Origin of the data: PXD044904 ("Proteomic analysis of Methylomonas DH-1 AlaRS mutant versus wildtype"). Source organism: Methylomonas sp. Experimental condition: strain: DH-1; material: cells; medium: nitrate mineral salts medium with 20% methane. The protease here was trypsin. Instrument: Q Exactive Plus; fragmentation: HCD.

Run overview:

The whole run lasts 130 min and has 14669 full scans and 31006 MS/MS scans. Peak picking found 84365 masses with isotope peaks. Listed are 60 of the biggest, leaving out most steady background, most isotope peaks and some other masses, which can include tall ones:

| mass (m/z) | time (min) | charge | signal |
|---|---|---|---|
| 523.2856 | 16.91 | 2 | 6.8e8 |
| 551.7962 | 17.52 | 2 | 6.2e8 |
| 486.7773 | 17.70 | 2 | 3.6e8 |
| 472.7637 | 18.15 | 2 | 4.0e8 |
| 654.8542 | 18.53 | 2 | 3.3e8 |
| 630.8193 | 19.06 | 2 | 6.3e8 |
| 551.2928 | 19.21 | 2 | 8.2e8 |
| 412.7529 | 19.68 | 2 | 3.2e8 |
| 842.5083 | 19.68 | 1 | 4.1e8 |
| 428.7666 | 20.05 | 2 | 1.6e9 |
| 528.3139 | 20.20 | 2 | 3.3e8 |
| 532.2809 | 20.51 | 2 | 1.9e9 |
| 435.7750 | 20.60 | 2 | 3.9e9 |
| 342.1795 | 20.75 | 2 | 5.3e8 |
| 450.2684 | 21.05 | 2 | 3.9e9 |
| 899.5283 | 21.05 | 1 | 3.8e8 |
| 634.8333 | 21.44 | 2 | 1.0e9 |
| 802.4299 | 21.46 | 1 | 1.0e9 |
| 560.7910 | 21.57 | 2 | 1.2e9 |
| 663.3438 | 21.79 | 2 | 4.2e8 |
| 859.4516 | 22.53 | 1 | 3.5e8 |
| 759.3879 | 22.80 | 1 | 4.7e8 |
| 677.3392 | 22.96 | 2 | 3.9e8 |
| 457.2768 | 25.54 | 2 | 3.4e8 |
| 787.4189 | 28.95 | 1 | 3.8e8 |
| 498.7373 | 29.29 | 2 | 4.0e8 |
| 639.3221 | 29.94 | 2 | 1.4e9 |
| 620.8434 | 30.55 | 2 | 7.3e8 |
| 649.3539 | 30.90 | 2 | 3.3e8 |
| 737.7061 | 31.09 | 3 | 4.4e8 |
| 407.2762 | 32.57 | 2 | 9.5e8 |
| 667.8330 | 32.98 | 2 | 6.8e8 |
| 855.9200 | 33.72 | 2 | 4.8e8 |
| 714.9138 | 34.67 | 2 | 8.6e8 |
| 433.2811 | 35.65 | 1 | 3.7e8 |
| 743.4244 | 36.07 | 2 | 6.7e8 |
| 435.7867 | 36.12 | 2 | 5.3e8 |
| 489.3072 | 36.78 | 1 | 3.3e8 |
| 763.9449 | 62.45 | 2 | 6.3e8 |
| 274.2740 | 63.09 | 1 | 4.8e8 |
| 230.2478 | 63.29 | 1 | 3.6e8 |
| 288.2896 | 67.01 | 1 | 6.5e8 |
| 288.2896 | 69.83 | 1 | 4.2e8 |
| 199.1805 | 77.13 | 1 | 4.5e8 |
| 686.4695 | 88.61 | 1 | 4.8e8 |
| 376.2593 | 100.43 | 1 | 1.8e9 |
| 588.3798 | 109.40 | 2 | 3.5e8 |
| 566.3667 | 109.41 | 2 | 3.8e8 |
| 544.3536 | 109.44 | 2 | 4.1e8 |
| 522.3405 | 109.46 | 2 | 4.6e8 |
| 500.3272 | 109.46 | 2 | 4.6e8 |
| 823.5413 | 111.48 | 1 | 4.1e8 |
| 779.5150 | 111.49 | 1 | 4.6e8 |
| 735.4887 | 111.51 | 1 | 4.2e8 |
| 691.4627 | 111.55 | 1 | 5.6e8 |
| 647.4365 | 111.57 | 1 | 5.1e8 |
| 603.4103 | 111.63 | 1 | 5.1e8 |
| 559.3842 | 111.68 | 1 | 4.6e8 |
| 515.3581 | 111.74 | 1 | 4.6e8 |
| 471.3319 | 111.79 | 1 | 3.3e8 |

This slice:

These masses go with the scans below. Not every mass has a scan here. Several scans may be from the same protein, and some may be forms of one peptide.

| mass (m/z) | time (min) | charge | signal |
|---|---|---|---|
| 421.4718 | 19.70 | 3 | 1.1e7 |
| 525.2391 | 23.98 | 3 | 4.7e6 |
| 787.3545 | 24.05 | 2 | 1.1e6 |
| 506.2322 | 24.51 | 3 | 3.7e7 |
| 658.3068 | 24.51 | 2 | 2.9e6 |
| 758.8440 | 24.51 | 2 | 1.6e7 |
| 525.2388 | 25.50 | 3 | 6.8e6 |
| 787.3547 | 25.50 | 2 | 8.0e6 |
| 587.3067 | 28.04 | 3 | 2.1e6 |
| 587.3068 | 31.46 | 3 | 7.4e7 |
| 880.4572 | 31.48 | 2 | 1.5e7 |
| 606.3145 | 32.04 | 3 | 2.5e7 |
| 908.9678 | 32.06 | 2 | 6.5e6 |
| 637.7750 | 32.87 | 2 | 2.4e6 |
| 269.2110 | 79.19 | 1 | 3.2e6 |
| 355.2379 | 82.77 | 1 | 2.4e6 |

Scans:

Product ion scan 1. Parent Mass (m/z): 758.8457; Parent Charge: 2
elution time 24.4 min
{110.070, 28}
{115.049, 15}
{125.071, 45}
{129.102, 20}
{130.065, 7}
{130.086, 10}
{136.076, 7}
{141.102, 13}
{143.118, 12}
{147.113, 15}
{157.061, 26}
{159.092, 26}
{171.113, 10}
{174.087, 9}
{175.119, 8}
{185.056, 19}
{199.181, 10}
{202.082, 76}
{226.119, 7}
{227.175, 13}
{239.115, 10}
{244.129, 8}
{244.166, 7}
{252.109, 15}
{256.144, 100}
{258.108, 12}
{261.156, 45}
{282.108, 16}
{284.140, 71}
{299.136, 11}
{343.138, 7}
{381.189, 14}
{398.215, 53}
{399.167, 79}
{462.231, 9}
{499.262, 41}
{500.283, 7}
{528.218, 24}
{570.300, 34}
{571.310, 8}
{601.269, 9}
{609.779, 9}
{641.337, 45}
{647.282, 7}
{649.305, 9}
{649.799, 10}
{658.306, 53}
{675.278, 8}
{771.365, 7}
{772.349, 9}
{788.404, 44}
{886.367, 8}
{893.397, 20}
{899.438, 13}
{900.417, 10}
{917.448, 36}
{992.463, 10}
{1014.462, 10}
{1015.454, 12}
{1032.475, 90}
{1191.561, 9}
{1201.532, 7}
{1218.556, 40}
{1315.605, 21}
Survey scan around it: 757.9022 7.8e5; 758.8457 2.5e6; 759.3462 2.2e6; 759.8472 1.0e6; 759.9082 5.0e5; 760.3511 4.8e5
Fragment assignments: 147.113: y1 | 261.156: y2 | 398.215: y3 | 499.262: y4 | 570.300: y5 | 641.337: y6 | 788.404: y7 | 917.448: y8 | 1032.475: y9 | 1218.556: y10 | 609.779: y10(2+) | 1315.605: y11 | 658.306: y11(2+) | 202.082: b2 | 299.136: b3 | 129.102: y1-H2O | 130.086: y1-NH3 | 244.129: y2-NH3 | 381.189: y3-NH3 | 899.438: y8-H2O | 900.417: y8-NH3 | 1014.462: y9-H2O | 1015.454: y9-NH3 | 1201.532: y10-NH3 | 601.269: y10-NH3(2+) | 649.305: y11-H2O(2+) | 649.799: y11-NH3(2+) | 185.056: b2-NH3 | 282.108: b3-NH3 | 174.087: a2 | 239.115: int TH | 252.109: int HN | 256.144: int PW-CO | 284.140: int PW | 399.167: int PWD | 675.278: int PWDEF | 110.070: Imm-H | 159.092: Imm-W
Peptide: SNPWDEFAATHNK (0.99)

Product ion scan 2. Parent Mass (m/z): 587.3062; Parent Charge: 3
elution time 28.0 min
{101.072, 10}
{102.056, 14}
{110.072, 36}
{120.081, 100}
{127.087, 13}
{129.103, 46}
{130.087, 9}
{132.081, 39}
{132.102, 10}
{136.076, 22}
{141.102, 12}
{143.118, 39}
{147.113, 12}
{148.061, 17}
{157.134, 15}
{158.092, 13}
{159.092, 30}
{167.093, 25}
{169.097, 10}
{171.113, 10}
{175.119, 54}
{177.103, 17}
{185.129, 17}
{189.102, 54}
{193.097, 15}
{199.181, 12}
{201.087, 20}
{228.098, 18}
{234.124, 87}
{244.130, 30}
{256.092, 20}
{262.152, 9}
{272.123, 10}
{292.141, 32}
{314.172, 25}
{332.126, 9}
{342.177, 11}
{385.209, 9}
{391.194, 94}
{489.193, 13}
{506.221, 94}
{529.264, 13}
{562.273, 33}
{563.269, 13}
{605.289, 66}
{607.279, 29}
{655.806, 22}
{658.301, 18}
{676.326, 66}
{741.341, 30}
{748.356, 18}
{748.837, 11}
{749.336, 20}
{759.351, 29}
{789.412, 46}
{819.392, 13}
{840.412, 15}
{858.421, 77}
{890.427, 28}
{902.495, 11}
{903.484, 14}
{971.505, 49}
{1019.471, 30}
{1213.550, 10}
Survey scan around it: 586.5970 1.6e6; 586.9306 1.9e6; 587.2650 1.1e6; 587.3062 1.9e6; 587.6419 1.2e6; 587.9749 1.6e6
Fragment assignments: 175.119: y1 | 391.194: y3 | 506.221: y4 | 605.289: y5 | 676.326: y6 | 789.412: y7 | 902.495: y8 | 529.264: b5 | 658.301: b6 | 759.351: b7 | 858.421: b8 | 971.505: b9 | 158.092: y1-NH3 | 489.193: y4-NH3 | 169.097: b2-NH3 | 741.341: b7-H2O | 840.412: b8-H2O | 102.056: Imm-E
Peptide: KGDEVETVILAVDSER (0.99)

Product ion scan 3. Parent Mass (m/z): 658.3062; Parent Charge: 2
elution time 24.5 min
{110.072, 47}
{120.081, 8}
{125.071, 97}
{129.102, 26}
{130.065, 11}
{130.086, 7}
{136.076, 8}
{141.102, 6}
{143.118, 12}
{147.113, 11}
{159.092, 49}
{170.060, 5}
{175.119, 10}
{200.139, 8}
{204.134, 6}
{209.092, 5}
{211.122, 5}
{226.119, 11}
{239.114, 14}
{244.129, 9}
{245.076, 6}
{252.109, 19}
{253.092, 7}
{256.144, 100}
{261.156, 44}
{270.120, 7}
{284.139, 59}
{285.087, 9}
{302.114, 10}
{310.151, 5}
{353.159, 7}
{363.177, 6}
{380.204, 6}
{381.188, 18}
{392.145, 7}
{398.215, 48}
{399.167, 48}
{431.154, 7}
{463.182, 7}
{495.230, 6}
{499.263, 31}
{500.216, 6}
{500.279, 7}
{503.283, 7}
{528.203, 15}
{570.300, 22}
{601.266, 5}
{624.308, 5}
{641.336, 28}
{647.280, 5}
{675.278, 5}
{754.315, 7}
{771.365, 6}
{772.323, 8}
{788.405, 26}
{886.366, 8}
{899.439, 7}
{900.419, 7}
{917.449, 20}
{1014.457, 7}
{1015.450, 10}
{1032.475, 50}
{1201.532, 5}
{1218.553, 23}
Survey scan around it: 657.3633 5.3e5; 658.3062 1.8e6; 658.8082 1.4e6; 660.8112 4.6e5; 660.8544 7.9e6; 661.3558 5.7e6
Compared with scan 1, this peptide measures about 201.08 Da lighter. The two peak together, so the shorter may have broken off the longer in the ion source. Recurring here: scan 1's y3, y4, y5, y6, y7, y8, y9 and y10.
Fragment assignments: 147.113: y1 | 261.156: y2 | 398.215: y3 | 499.263: y4 | 570.300: y5 | 641.336: y6 | 788.405: y7 | 917.449: y8 | 1032.475: y9 | 1218.553: y10 | 284.139: b2 | 399.167: b3 | 675.278: b5 | 129.102: y1-H2O | 130.086: y1-NH3 | 244.129: y2-NH3 | 380.204: y3-H2O | 381.188: y3-NH3 | 624.308: y6-NH3 | 899.439: y8-H2O | 900.419: y8-NH3 | 1014.457: y9-H2O | 1015.450: y9-NH3 | 1201.532: y10-NH3 | 601.266: y10-NH3(2+) | 256.144: a2 | 647.280: a5 | 239.114: int TH | 245.076: int DE | 252.109: int HN | 302.114: int WD | 310.151: int ATH | 353.159: int THN | 392.145: int DEF | 431.154: int WDE | 463.182: int DEFA | 110.072: Imm-H | 120.081: Imm-F | 159.092: Imm-W
Peptide: PWDEFAATHNK (0.99)

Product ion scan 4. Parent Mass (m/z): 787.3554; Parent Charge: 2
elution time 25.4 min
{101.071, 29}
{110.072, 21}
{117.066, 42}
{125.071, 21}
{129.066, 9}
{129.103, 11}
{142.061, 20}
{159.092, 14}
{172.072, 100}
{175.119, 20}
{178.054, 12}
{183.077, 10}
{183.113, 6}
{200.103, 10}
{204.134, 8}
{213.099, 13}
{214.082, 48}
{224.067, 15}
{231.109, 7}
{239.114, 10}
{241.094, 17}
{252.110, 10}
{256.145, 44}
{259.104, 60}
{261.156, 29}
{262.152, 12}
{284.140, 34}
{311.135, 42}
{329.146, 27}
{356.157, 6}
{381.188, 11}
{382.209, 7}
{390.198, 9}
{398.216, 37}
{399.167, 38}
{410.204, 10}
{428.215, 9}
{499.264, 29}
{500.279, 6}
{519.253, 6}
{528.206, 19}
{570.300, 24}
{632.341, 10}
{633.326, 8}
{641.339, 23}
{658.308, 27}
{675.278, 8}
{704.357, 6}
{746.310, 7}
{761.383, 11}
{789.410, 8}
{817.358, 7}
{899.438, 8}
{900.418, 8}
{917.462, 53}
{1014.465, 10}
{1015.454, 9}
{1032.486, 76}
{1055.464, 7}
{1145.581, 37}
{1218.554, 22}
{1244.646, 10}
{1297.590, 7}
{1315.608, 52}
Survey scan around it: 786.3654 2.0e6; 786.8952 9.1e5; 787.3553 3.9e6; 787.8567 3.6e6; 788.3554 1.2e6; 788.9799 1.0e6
Compared with scan 1, the neutral mass is about 57.02 Da heavier. Recurring here: scan 1's y2, y3, y4, y5, y6, y10, y11 and y11(2+). Shifted by that mass: that scan's b2 to 259.104, b3 to 356.157.
Fragment assignments: 261.156: y2 | 398.216: y3 | 499.264: y4 | 570.300: y5 | 641.339: y6 | 1218.554: y10 | 1315.608: y11 | 658.308: y11(2+) | 259.104: b2 | 356.157: b3 | 129.103: y1-H2O | 381.188: y3-NH3 | 899.438: y8-H2O | 900.418: y8-NH3 | 1014.465: y9-H2O | 1015.454: y9-NH3 | 1297.590: y11-H2O | 241.094: b2-H2O | 117.066: a1 | 231.109: a2 | 239.114: int TH | 252.110: int HN | 256.145: int PW-CO | 284.140: int PW | 399.167: int PWD | 528.206: int PWDE | 675.278: int PWDEF | 746.310: int PWDEFA | 110.072: Imm-H | 159.092: Imm-W
Peptide: [+57.0215]-SNPWDEFAATHNK (0.70)

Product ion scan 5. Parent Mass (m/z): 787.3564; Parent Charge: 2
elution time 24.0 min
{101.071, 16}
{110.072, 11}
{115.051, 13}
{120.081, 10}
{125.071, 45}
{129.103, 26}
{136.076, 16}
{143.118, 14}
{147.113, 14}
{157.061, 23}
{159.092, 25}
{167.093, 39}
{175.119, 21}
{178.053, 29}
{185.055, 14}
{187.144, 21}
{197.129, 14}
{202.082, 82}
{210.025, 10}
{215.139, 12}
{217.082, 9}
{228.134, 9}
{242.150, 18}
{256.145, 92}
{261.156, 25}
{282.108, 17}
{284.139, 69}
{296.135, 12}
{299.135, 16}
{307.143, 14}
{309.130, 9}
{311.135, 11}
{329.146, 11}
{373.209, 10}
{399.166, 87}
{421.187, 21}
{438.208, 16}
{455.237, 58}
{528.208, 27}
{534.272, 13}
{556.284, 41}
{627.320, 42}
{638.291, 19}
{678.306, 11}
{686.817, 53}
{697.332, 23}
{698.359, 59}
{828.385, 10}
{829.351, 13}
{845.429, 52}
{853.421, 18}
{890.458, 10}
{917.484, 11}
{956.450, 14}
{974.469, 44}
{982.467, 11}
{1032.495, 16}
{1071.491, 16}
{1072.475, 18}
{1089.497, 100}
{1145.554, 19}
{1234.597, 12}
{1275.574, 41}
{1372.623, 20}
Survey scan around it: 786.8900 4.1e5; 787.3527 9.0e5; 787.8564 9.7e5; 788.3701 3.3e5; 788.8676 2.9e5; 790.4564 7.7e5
Relative to scan 1, this peptide measures about 57.02 Da heavier. Shared peaks include that scan's b2, b3, y1 and y2. Shifted by that mass: that scan's y3 to 455.237, y4 to 556.284, y5 to 627.320, y6 to 698.359, y7 to 845.429.
Fragment assignments: 147.113: y1 | 261.156: y2 | 455.237: y3 | 556.284: y4 | 627.320: y5 | 698.359: y6 | 845.429: y7 | 974.469: y8 | 1089.497: y9 | 1275.574: y10 | 638.291: y10(2+) | 1372.623: y11 | 686.817: y11(2+) | 202.082: b2 | 299.135: b3 | 129.103: y1-H2O | 438.208: y3-NH3 | 1071.491: y9-H2O | 1072.475: y9-NH3 | 678.306: y11-NH3(2+) | 185.055: b2-NH3 | 282.108: b3-NH3 | 256.145: int PW-CO | 284.139: int PW | 296.135: int TH[+57.0215] | 309.130: int H[+57.0215]N | 399.166: int PWD | 528.208: int PWDE | 110.072: Imm-H | 120.081: Imm-F | 159.092: Imm-W
Peptide: SNPWDEFAATH[+57.0215]NK (0.90)

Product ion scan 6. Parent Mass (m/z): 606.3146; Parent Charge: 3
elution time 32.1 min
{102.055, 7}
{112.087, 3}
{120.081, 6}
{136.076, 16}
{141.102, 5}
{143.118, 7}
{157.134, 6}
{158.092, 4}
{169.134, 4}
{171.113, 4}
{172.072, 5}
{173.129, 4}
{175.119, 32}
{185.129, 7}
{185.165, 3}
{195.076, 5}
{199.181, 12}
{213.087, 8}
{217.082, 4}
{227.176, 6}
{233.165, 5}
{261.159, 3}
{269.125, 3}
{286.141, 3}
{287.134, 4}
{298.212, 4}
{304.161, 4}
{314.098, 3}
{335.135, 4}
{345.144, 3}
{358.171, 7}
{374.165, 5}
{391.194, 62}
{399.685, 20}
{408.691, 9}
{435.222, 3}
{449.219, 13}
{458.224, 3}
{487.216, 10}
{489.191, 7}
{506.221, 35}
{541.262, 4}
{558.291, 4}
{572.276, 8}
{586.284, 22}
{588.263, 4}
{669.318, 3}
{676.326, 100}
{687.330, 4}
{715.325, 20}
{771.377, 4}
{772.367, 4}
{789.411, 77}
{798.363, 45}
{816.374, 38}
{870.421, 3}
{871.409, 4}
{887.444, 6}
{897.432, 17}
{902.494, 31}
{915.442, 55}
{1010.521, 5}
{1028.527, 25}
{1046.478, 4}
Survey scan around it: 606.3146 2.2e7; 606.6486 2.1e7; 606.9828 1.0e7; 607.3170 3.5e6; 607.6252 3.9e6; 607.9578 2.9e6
Relative to scan 2, the neutral mass is about 57.03 Da heavier. Recurring here: scan 2's y1, y3, y4, y6, y7 and y8. Moved by the same mass: scan 2's b5 to 586.284, b6 to 715.325, b7 to 816.374, b8 to 915.442, b9 to 1028.527.
Fragment assignments: 175.119: y1 | 304.161: y2 | 391.194: y3 | 506.221: y4 | 676.326: y6 | 789.411: y7 | 902.494: y8 | 358.171: b3 | 487.216: b4 | 586.284: b5 | 715.325: b6 | 816.374: b7 | 408.691: b7(2+) | 915.442: b8 | 458.224: b8(2+) | 1028.527: b9 | 158.092: y1-NH3 | 287.134: y2-NH3 | 374.165: y3-NH3 | 489.191: y4-NH3 | 588.263: y5-NH3 | 798.363: b7-H2O | 399.685: b7-H2O(2+) | 897.432: b8-H2O | 449.219: b8-H2O(2+) | 1010.521: b9-H2O | 558.291: a5 | 687.330: a6 | 887.444: a8 | 143.118: int AV-CO | 157.134: int LA-CO | 171.113: int AV | 185.129: int LA | 199.181: int IL-CO | 217.082: int SE | 227.176: int IL | 286.141: int AVD | 298.212: int ILA | 102.055: Imm-E | 112.087: Imm-R-NH3
Peptide: [+57.0215]-KGDEVETVILAVDSER (0.70)

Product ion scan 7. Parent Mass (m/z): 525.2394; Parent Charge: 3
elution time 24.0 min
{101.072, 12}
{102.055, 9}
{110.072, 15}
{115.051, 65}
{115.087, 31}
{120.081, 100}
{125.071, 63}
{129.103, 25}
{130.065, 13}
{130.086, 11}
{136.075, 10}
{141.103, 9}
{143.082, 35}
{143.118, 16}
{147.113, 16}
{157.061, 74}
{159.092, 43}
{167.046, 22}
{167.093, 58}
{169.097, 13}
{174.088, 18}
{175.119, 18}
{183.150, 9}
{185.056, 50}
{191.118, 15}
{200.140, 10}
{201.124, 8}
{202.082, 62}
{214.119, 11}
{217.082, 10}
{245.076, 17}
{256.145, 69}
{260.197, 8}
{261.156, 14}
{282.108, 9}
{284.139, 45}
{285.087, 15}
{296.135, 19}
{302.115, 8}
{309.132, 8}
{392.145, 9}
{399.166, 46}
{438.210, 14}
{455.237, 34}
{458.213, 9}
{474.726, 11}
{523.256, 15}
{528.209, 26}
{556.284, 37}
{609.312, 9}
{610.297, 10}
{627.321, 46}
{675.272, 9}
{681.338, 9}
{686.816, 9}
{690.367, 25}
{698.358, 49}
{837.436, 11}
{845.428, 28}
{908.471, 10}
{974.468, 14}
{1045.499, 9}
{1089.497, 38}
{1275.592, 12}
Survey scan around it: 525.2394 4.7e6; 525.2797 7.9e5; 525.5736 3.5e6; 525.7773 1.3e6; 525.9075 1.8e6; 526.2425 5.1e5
Same neutral mass as scan 5, at another charge and at about the same time. Recurring here: that scan's y3, y4, y5, y6, y7, y8, y9 and y11(2+).
Fragment assignments: 147.113: y1 | 261.156: y2 | 455.237: y3 | 556.284: y4 | 627.321: y5 | 698.358: y6 | 845.428: y7 | 974.468: y8 | 1089.497: y9 | 686.816: y11(2+) | 458.213: y11(3+) | 202.082: b2 | 129.103: y1-H2O | 130.086: y1-NH3 | 438.210: y3-NH3 | 609.312: y5-H2O | 610.297: y5-NH3 | 681.338: y6-NH3 | 185.056: b2-NH3 | 282.108: b3-NH3 | 174.088: a2 | 115.087: int AA-CO | 143.082: int AA | 217.082: int DE-CO | 245.076: int DE | 256.145: int PW-CO | 284.139: int PW | 296.135: int TH[+57.0215] | 302.115: int WD | 309.132: int H[+57.0215]N | 392.145: int DEF | 399.166: int PWD | 528.209: int PWDE | 102.055: Imm-E | 110.072: Imm-H | 120.081: Imm-F | 159.092: Imm-W
Peptide: SNPWDEFAATH[+57.0215]NK (0.90)

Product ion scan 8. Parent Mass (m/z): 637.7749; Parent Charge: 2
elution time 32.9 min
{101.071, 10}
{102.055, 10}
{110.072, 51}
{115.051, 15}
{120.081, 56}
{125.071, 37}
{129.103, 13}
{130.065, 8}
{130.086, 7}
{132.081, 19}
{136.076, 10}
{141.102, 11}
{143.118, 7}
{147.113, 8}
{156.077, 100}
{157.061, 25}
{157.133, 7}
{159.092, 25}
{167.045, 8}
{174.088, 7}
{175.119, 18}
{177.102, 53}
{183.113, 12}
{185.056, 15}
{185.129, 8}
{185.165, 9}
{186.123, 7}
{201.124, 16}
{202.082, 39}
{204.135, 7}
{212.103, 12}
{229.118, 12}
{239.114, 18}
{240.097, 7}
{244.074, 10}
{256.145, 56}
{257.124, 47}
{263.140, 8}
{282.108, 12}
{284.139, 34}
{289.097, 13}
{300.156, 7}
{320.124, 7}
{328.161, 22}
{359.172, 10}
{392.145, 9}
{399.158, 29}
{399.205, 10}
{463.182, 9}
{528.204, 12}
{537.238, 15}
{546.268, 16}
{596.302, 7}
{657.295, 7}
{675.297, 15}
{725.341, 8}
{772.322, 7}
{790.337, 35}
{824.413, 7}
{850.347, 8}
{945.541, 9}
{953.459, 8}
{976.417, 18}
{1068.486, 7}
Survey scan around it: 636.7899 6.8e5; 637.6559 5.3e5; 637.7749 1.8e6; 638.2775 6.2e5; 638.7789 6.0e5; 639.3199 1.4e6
Against scan 1, the neutral mass is about 242.14 Da lighter. The peaks in common include that scan's b2. Shifted by that mass: scan 1's y3 to 156.077 (y1 here), y4 to 257.124 (y2 here), y5 to 328.161 (y3 here), y7 to 546.268 (y5 here), y9 to 790.337 (y7 here).
Fragment assignments: 156.077: y1 | 257.124: y2 | 328.161: y3 | 546.268: y5 | 790.337: y7 | 976.417: y8 | 537.238: y9(2+) | 202.082: b2 | 239.114: y2-H2O | 657.295: y6-H2O | 772.322: y7-H2O | 185.056: b2-NH3 | 282.108: b3-NH3 | 174.088: a2 | 212.103: int NP | 256.145: int PW-CO | 284.139: int PW | 392.145: int DEF | 463.182: int DEFA | 102.055: Imm-E | 110.072: Imm-H | 120.081: Imm-F | 159.092: Imm-W
Peptide: SNPWDEFAATH (0.99)

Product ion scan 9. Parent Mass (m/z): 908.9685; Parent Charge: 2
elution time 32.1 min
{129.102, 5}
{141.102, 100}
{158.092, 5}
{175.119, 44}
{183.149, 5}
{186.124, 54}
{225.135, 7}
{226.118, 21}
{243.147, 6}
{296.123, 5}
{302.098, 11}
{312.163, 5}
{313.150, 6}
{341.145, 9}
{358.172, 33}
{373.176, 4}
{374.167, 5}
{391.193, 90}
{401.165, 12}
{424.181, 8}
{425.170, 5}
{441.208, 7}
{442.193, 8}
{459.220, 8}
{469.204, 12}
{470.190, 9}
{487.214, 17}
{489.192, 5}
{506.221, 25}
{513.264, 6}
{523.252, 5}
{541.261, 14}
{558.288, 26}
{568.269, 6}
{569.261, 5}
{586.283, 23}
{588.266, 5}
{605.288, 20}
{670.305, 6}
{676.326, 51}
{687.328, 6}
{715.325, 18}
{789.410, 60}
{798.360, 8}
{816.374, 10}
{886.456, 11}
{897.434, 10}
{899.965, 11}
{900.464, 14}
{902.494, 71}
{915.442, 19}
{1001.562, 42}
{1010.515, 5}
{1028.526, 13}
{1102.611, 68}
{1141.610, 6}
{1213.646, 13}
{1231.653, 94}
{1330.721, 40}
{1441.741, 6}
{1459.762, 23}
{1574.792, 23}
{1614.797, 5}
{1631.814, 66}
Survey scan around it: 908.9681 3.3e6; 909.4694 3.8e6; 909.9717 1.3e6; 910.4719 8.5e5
Against scan 2, the neutral mass is about 57.03 Da heavier. Recurring here: scan 2's y1, y3, y4, y5, y6, y7 and y8. Shifted by that mass: scan 2's b5 to 586.283, b6 to 715.325, b7 to 816.374, b8 to 915.442, b9 to 1028.526.
Fragment assignments: 175.119: y1 | 391.193: y3 | 506.221: y4 | 605.288: y5 | 676.326: y6 | 789.410: y7 | 902.494: y8 | 1001.562: y9 | 1102.611: y10 | 1231.653: y11 | 1330.721: y12 | 1459.762: y13 | 1574.792: y14 | 1631.814: y15 | 186.124: b1 | 243.147: b2 | 358.172: b3 | 487.214: b4 | 586.283: b5 | 715.325: b6 | 816.374: b7 | 915.442: b8 | 1028.526: b9 | 1141.610: b10 | 158.092: y1-NH3 | 374.167: y3-NH3 | 489.192: y4-NH3 | 588.266: y5-NH3 | 1213.646: y11-H2O | 1441.741: y13-H2O | 1614.797: y15-NH3 | 225.135: b2-H2O | 226.118: b2-NH3 | 341.145: b3-NH3 | 469.204: b4-H2O | 470.190: b4-NH3 | 568.269: b5-H2O | 569.261: b5-NH3 | 798.360: b7-H2O | 897.434: b8-H2O | 1010.515: b9-H2O | 459.220: a4 | 558.288: a5 | 687.328: a6 | 899.965: precursor-H2O(2+) | 302.098: int GDE | 401.165: int GDEV | 900.464: precursor-H2O(2+) isotope
Peptide: [+57.0215]-KGDEVETVILAVDSER (0.90)

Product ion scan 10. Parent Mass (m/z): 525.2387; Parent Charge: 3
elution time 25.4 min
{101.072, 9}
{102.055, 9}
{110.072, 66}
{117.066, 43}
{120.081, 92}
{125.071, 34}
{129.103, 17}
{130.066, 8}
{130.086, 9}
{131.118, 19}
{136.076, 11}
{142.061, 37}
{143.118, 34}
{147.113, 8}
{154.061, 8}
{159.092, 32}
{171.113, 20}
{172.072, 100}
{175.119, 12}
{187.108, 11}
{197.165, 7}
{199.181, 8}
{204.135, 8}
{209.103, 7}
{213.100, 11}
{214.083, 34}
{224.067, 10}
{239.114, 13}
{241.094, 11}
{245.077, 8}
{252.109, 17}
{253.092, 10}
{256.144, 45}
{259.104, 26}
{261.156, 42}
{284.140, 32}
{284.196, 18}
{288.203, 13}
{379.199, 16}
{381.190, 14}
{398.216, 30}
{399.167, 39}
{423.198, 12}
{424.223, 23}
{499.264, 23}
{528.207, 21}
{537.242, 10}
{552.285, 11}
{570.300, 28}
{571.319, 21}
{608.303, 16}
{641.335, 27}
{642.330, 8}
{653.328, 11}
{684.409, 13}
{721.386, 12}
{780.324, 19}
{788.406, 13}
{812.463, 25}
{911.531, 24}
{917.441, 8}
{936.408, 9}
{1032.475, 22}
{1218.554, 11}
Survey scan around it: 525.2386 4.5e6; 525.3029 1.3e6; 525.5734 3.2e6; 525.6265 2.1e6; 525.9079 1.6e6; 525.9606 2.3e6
Compared with scan 1, this peptide measures about 57.02 Da heavier. The peaks in common include that scan's y3, y4, y5, y6, y7, y8, y9 and y10. Moved by the same mass: that scan's b2 to 259.104.
Fragment assignments: 147.113: y1 | 261.156: y2 | 398.216: y3 | 499.264: y4 | 570.300: y5 | 641.335: y6 | 788.406: y7 | 917.441: y8 | 1032.475: y9 | 1218.554: y10 | 259.104: b2 | 129.103: y1-H2O | 130.086: y1-NH3 | 381.190: y3-NH3 | 552.285: y5-H2O | 241.094: b2-H2O | 117.066: a1 | 399.167: int PWD | 528.207: int PWDE | 102.055: Imm-E | 110.072: Imm-H | 120.081: Imm-F | 159.092: Imm-W
Peptide: [+57.0215]-SNPWDEFAATHNK (0.70)

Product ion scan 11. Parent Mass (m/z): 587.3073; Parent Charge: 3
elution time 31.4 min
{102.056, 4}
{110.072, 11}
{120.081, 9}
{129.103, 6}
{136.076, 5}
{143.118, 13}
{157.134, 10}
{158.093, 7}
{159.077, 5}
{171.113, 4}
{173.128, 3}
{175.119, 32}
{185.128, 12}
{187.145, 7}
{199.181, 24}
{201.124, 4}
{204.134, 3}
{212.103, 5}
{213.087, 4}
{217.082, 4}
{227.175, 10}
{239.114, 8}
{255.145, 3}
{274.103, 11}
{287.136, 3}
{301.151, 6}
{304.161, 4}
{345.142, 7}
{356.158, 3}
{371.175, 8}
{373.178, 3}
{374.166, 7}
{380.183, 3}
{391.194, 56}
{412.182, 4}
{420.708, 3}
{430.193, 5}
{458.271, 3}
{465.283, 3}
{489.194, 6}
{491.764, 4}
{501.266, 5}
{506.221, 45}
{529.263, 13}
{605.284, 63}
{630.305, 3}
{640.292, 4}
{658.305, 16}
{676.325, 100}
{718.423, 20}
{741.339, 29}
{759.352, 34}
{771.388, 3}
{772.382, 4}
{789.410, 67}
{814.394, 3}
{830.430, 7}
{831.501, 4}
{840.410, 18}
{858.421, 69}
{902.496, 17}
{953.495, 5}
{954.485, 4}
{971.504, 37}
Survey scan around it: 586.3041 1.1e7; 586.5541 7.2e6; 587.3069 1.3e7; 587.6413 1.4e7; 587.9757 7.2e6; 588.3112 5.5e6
The same precursor as scan 2, but 3 min later. Recurring here: that scan's b9, y1, y3, y4, y5, y6, y7 and y8.
Fragment assignments: 175.119: y1 | 304.161: y2 | 391.194: y3 | 506.221: y4 | 605.284: y5 | 676.325: y6 | 789.410: y7 | 902.496: y8 | 301.151: b3 | 430.193: b4 | 529.263: b5 | 658.305: b6 | 759.352: b7 | 380.183: b7(2+) | 858.421: b8 | 971.504: b9 | 158.093: y1-NH3 | 287.136: y2-NH3 | 374.166: y3-NH3 | 489.194: y4-NH3 | 772.382: y7-NH3 | 412.182: b4-H2O | 640.292: b6-H2O | 741.339: b7-H2O | 371.175: b7-H2O(2+) | 840.410: b8-H2O | 420.708: b8-H2O(2+) | 953.495: b9-H2O | 954.485: b9-NH3 | 501.266: a5 | 830.430: a8 | 143.118: int AV-CO | 157.134: int LA-CO | 171.113: int AV | 173.128: int TV-CO | 185.128: int LA | 199.181: int IL-CO | 201.124: int TV | 217.082: int SE | 227.175: int IL | 102.056: Imm-E
Peptide: KGDEVETVILAVDSER (0.99)

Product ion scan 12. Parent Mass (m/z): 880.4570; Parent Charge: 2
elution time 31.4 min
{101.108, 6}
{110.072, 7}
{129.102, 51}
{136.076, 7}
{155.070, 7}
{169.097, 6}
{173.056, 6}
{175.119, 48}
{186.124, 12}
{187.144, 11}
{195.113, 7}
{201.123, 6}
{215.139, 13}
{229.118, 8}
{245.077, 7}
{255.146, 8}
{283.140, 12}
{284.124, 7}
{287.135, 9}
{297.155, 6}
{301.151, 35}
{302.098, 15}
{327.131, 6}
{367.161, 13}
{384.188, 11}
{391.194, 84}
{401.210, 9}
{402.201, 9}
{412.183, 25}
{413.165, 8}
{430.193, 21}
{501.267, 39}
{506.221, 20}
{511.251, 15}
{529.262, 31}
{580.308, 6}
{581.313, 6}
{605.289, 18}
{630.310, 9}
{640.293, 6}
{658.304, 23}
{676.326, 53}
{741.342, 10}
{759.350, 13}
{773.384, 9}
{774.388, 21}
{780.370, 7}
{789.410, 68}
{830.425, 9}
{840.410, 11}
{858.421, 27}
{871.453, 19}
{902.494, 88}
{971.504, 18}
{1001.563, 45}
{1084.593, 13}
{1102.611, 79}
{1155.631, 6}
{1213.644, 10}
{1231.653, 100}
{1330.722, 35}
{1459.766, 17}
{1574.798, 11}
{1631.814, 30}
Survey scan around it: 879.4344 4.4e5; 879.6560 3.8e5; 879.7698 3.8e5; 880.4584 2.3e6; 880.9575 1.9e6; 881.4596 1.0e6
The same neutral mass as scan 11, in a different charge state and at about the same time. The peaks in common include that scan's b9, y1, y3, y4, y5, y6, y7 and y8.
Fragment assignments: 175.119: y1 | 391.194: y3 | 506.221: y4 | 605.289: y5 | 676.326: y6 | 789.410: y7 | 902.494: y8 | 1001.563: y9 | 1102.611: y10 | 1231.653: y11 | 1330.722: y12 | 1459.766: y13 | 1574.798: y14 | 1631.814: y15 | 186.124: b2 | 301.151: b3 | 430.193: b4 | 529.262: b5 | 658.304: b6 | 759.350: b7 | 858.421: b8 | 971.504: b9 | 1084.593: b10 | 1155.631: b11 | 287.135: y2-NH3 | 1213.644: y11-H2O | 169.097: b2-NH3 | 283.140: b3-H2O | 284.124: b3-NH3 | 412.183: b4-H2O | 413.165: b4-NH3 | 511.251: b5-H2O | 640.293: b6-H2O | 741.342: b7-H2O | 840.410: b8-H2O | 101.108: a1 | 402.201: a4 | 501.267: a5 | 630.310: a6 | 830.425: a8 | 871.453: precursor-H2O(2+) | 173.056: int GD | 201.123: int TV | 229.118: int EV | 245.077: int DE | 302.098: int GDE
Peptide: KGDEVETVILAVDSER (0.99)

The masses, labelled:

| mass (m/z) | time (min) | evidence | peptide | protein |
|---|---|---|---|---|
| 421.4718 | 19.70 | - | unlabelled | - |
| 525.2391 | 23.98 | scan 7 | SNPWDEFAATH[+57.0215]NK | rpsA |
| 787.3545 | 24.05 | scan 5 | SNPWDEFAATH[+57.0215]NK | rpsA |
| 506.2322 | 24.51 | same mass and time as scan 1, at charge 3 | SNPWDEFAATHNK | rpsA |
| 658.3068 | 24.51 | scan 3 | PWDEFAATHNK | rpsA |
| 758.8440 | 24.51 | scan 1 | SNPWDEFAATHNK | rpsA |
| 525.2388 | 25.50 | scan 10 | [+57.0215]-SNPWDEFAATHNK (uncertain) | rpsA, if the peptide is right |
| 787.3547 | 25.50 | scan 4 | [+57.0215]-SNPWDEFAATHNK (uncertain) | rpsA, if the peptide is right |
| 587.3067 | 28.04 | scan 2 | KGDEVETVILAVDSER | rpsA |
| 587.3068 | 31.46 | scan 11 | KGDEVETVILAVDSER | rpsA |
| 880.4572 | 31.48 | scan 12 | KGDEVETVILAVDSER | rpsA |
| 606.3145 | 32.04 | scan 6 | [+57.0215]-KGDEVETVILAVDSER (uncertain) | rpsA, if the peptide is right |
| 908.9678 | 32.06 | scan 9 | [+57.0215]-KGDEVETVILAVDSER | rpsA |
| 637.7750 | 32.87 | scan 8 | SNPWDEFAATH | rpsA |
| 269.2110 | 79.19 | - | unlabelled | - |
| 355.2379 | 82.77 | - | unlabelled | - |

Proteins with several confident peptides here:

- Scans 1, 2, 3, 5, 7, 8, 9, 11 and 12: 4 peptides of 30S ribosomal protein S1 (rpsA, A0A177N734, Methylomonas koyamae). These scans cover residues 351-363 and 411-426 of its 553 residues. Scans 4, 6 and 10 may belong here too.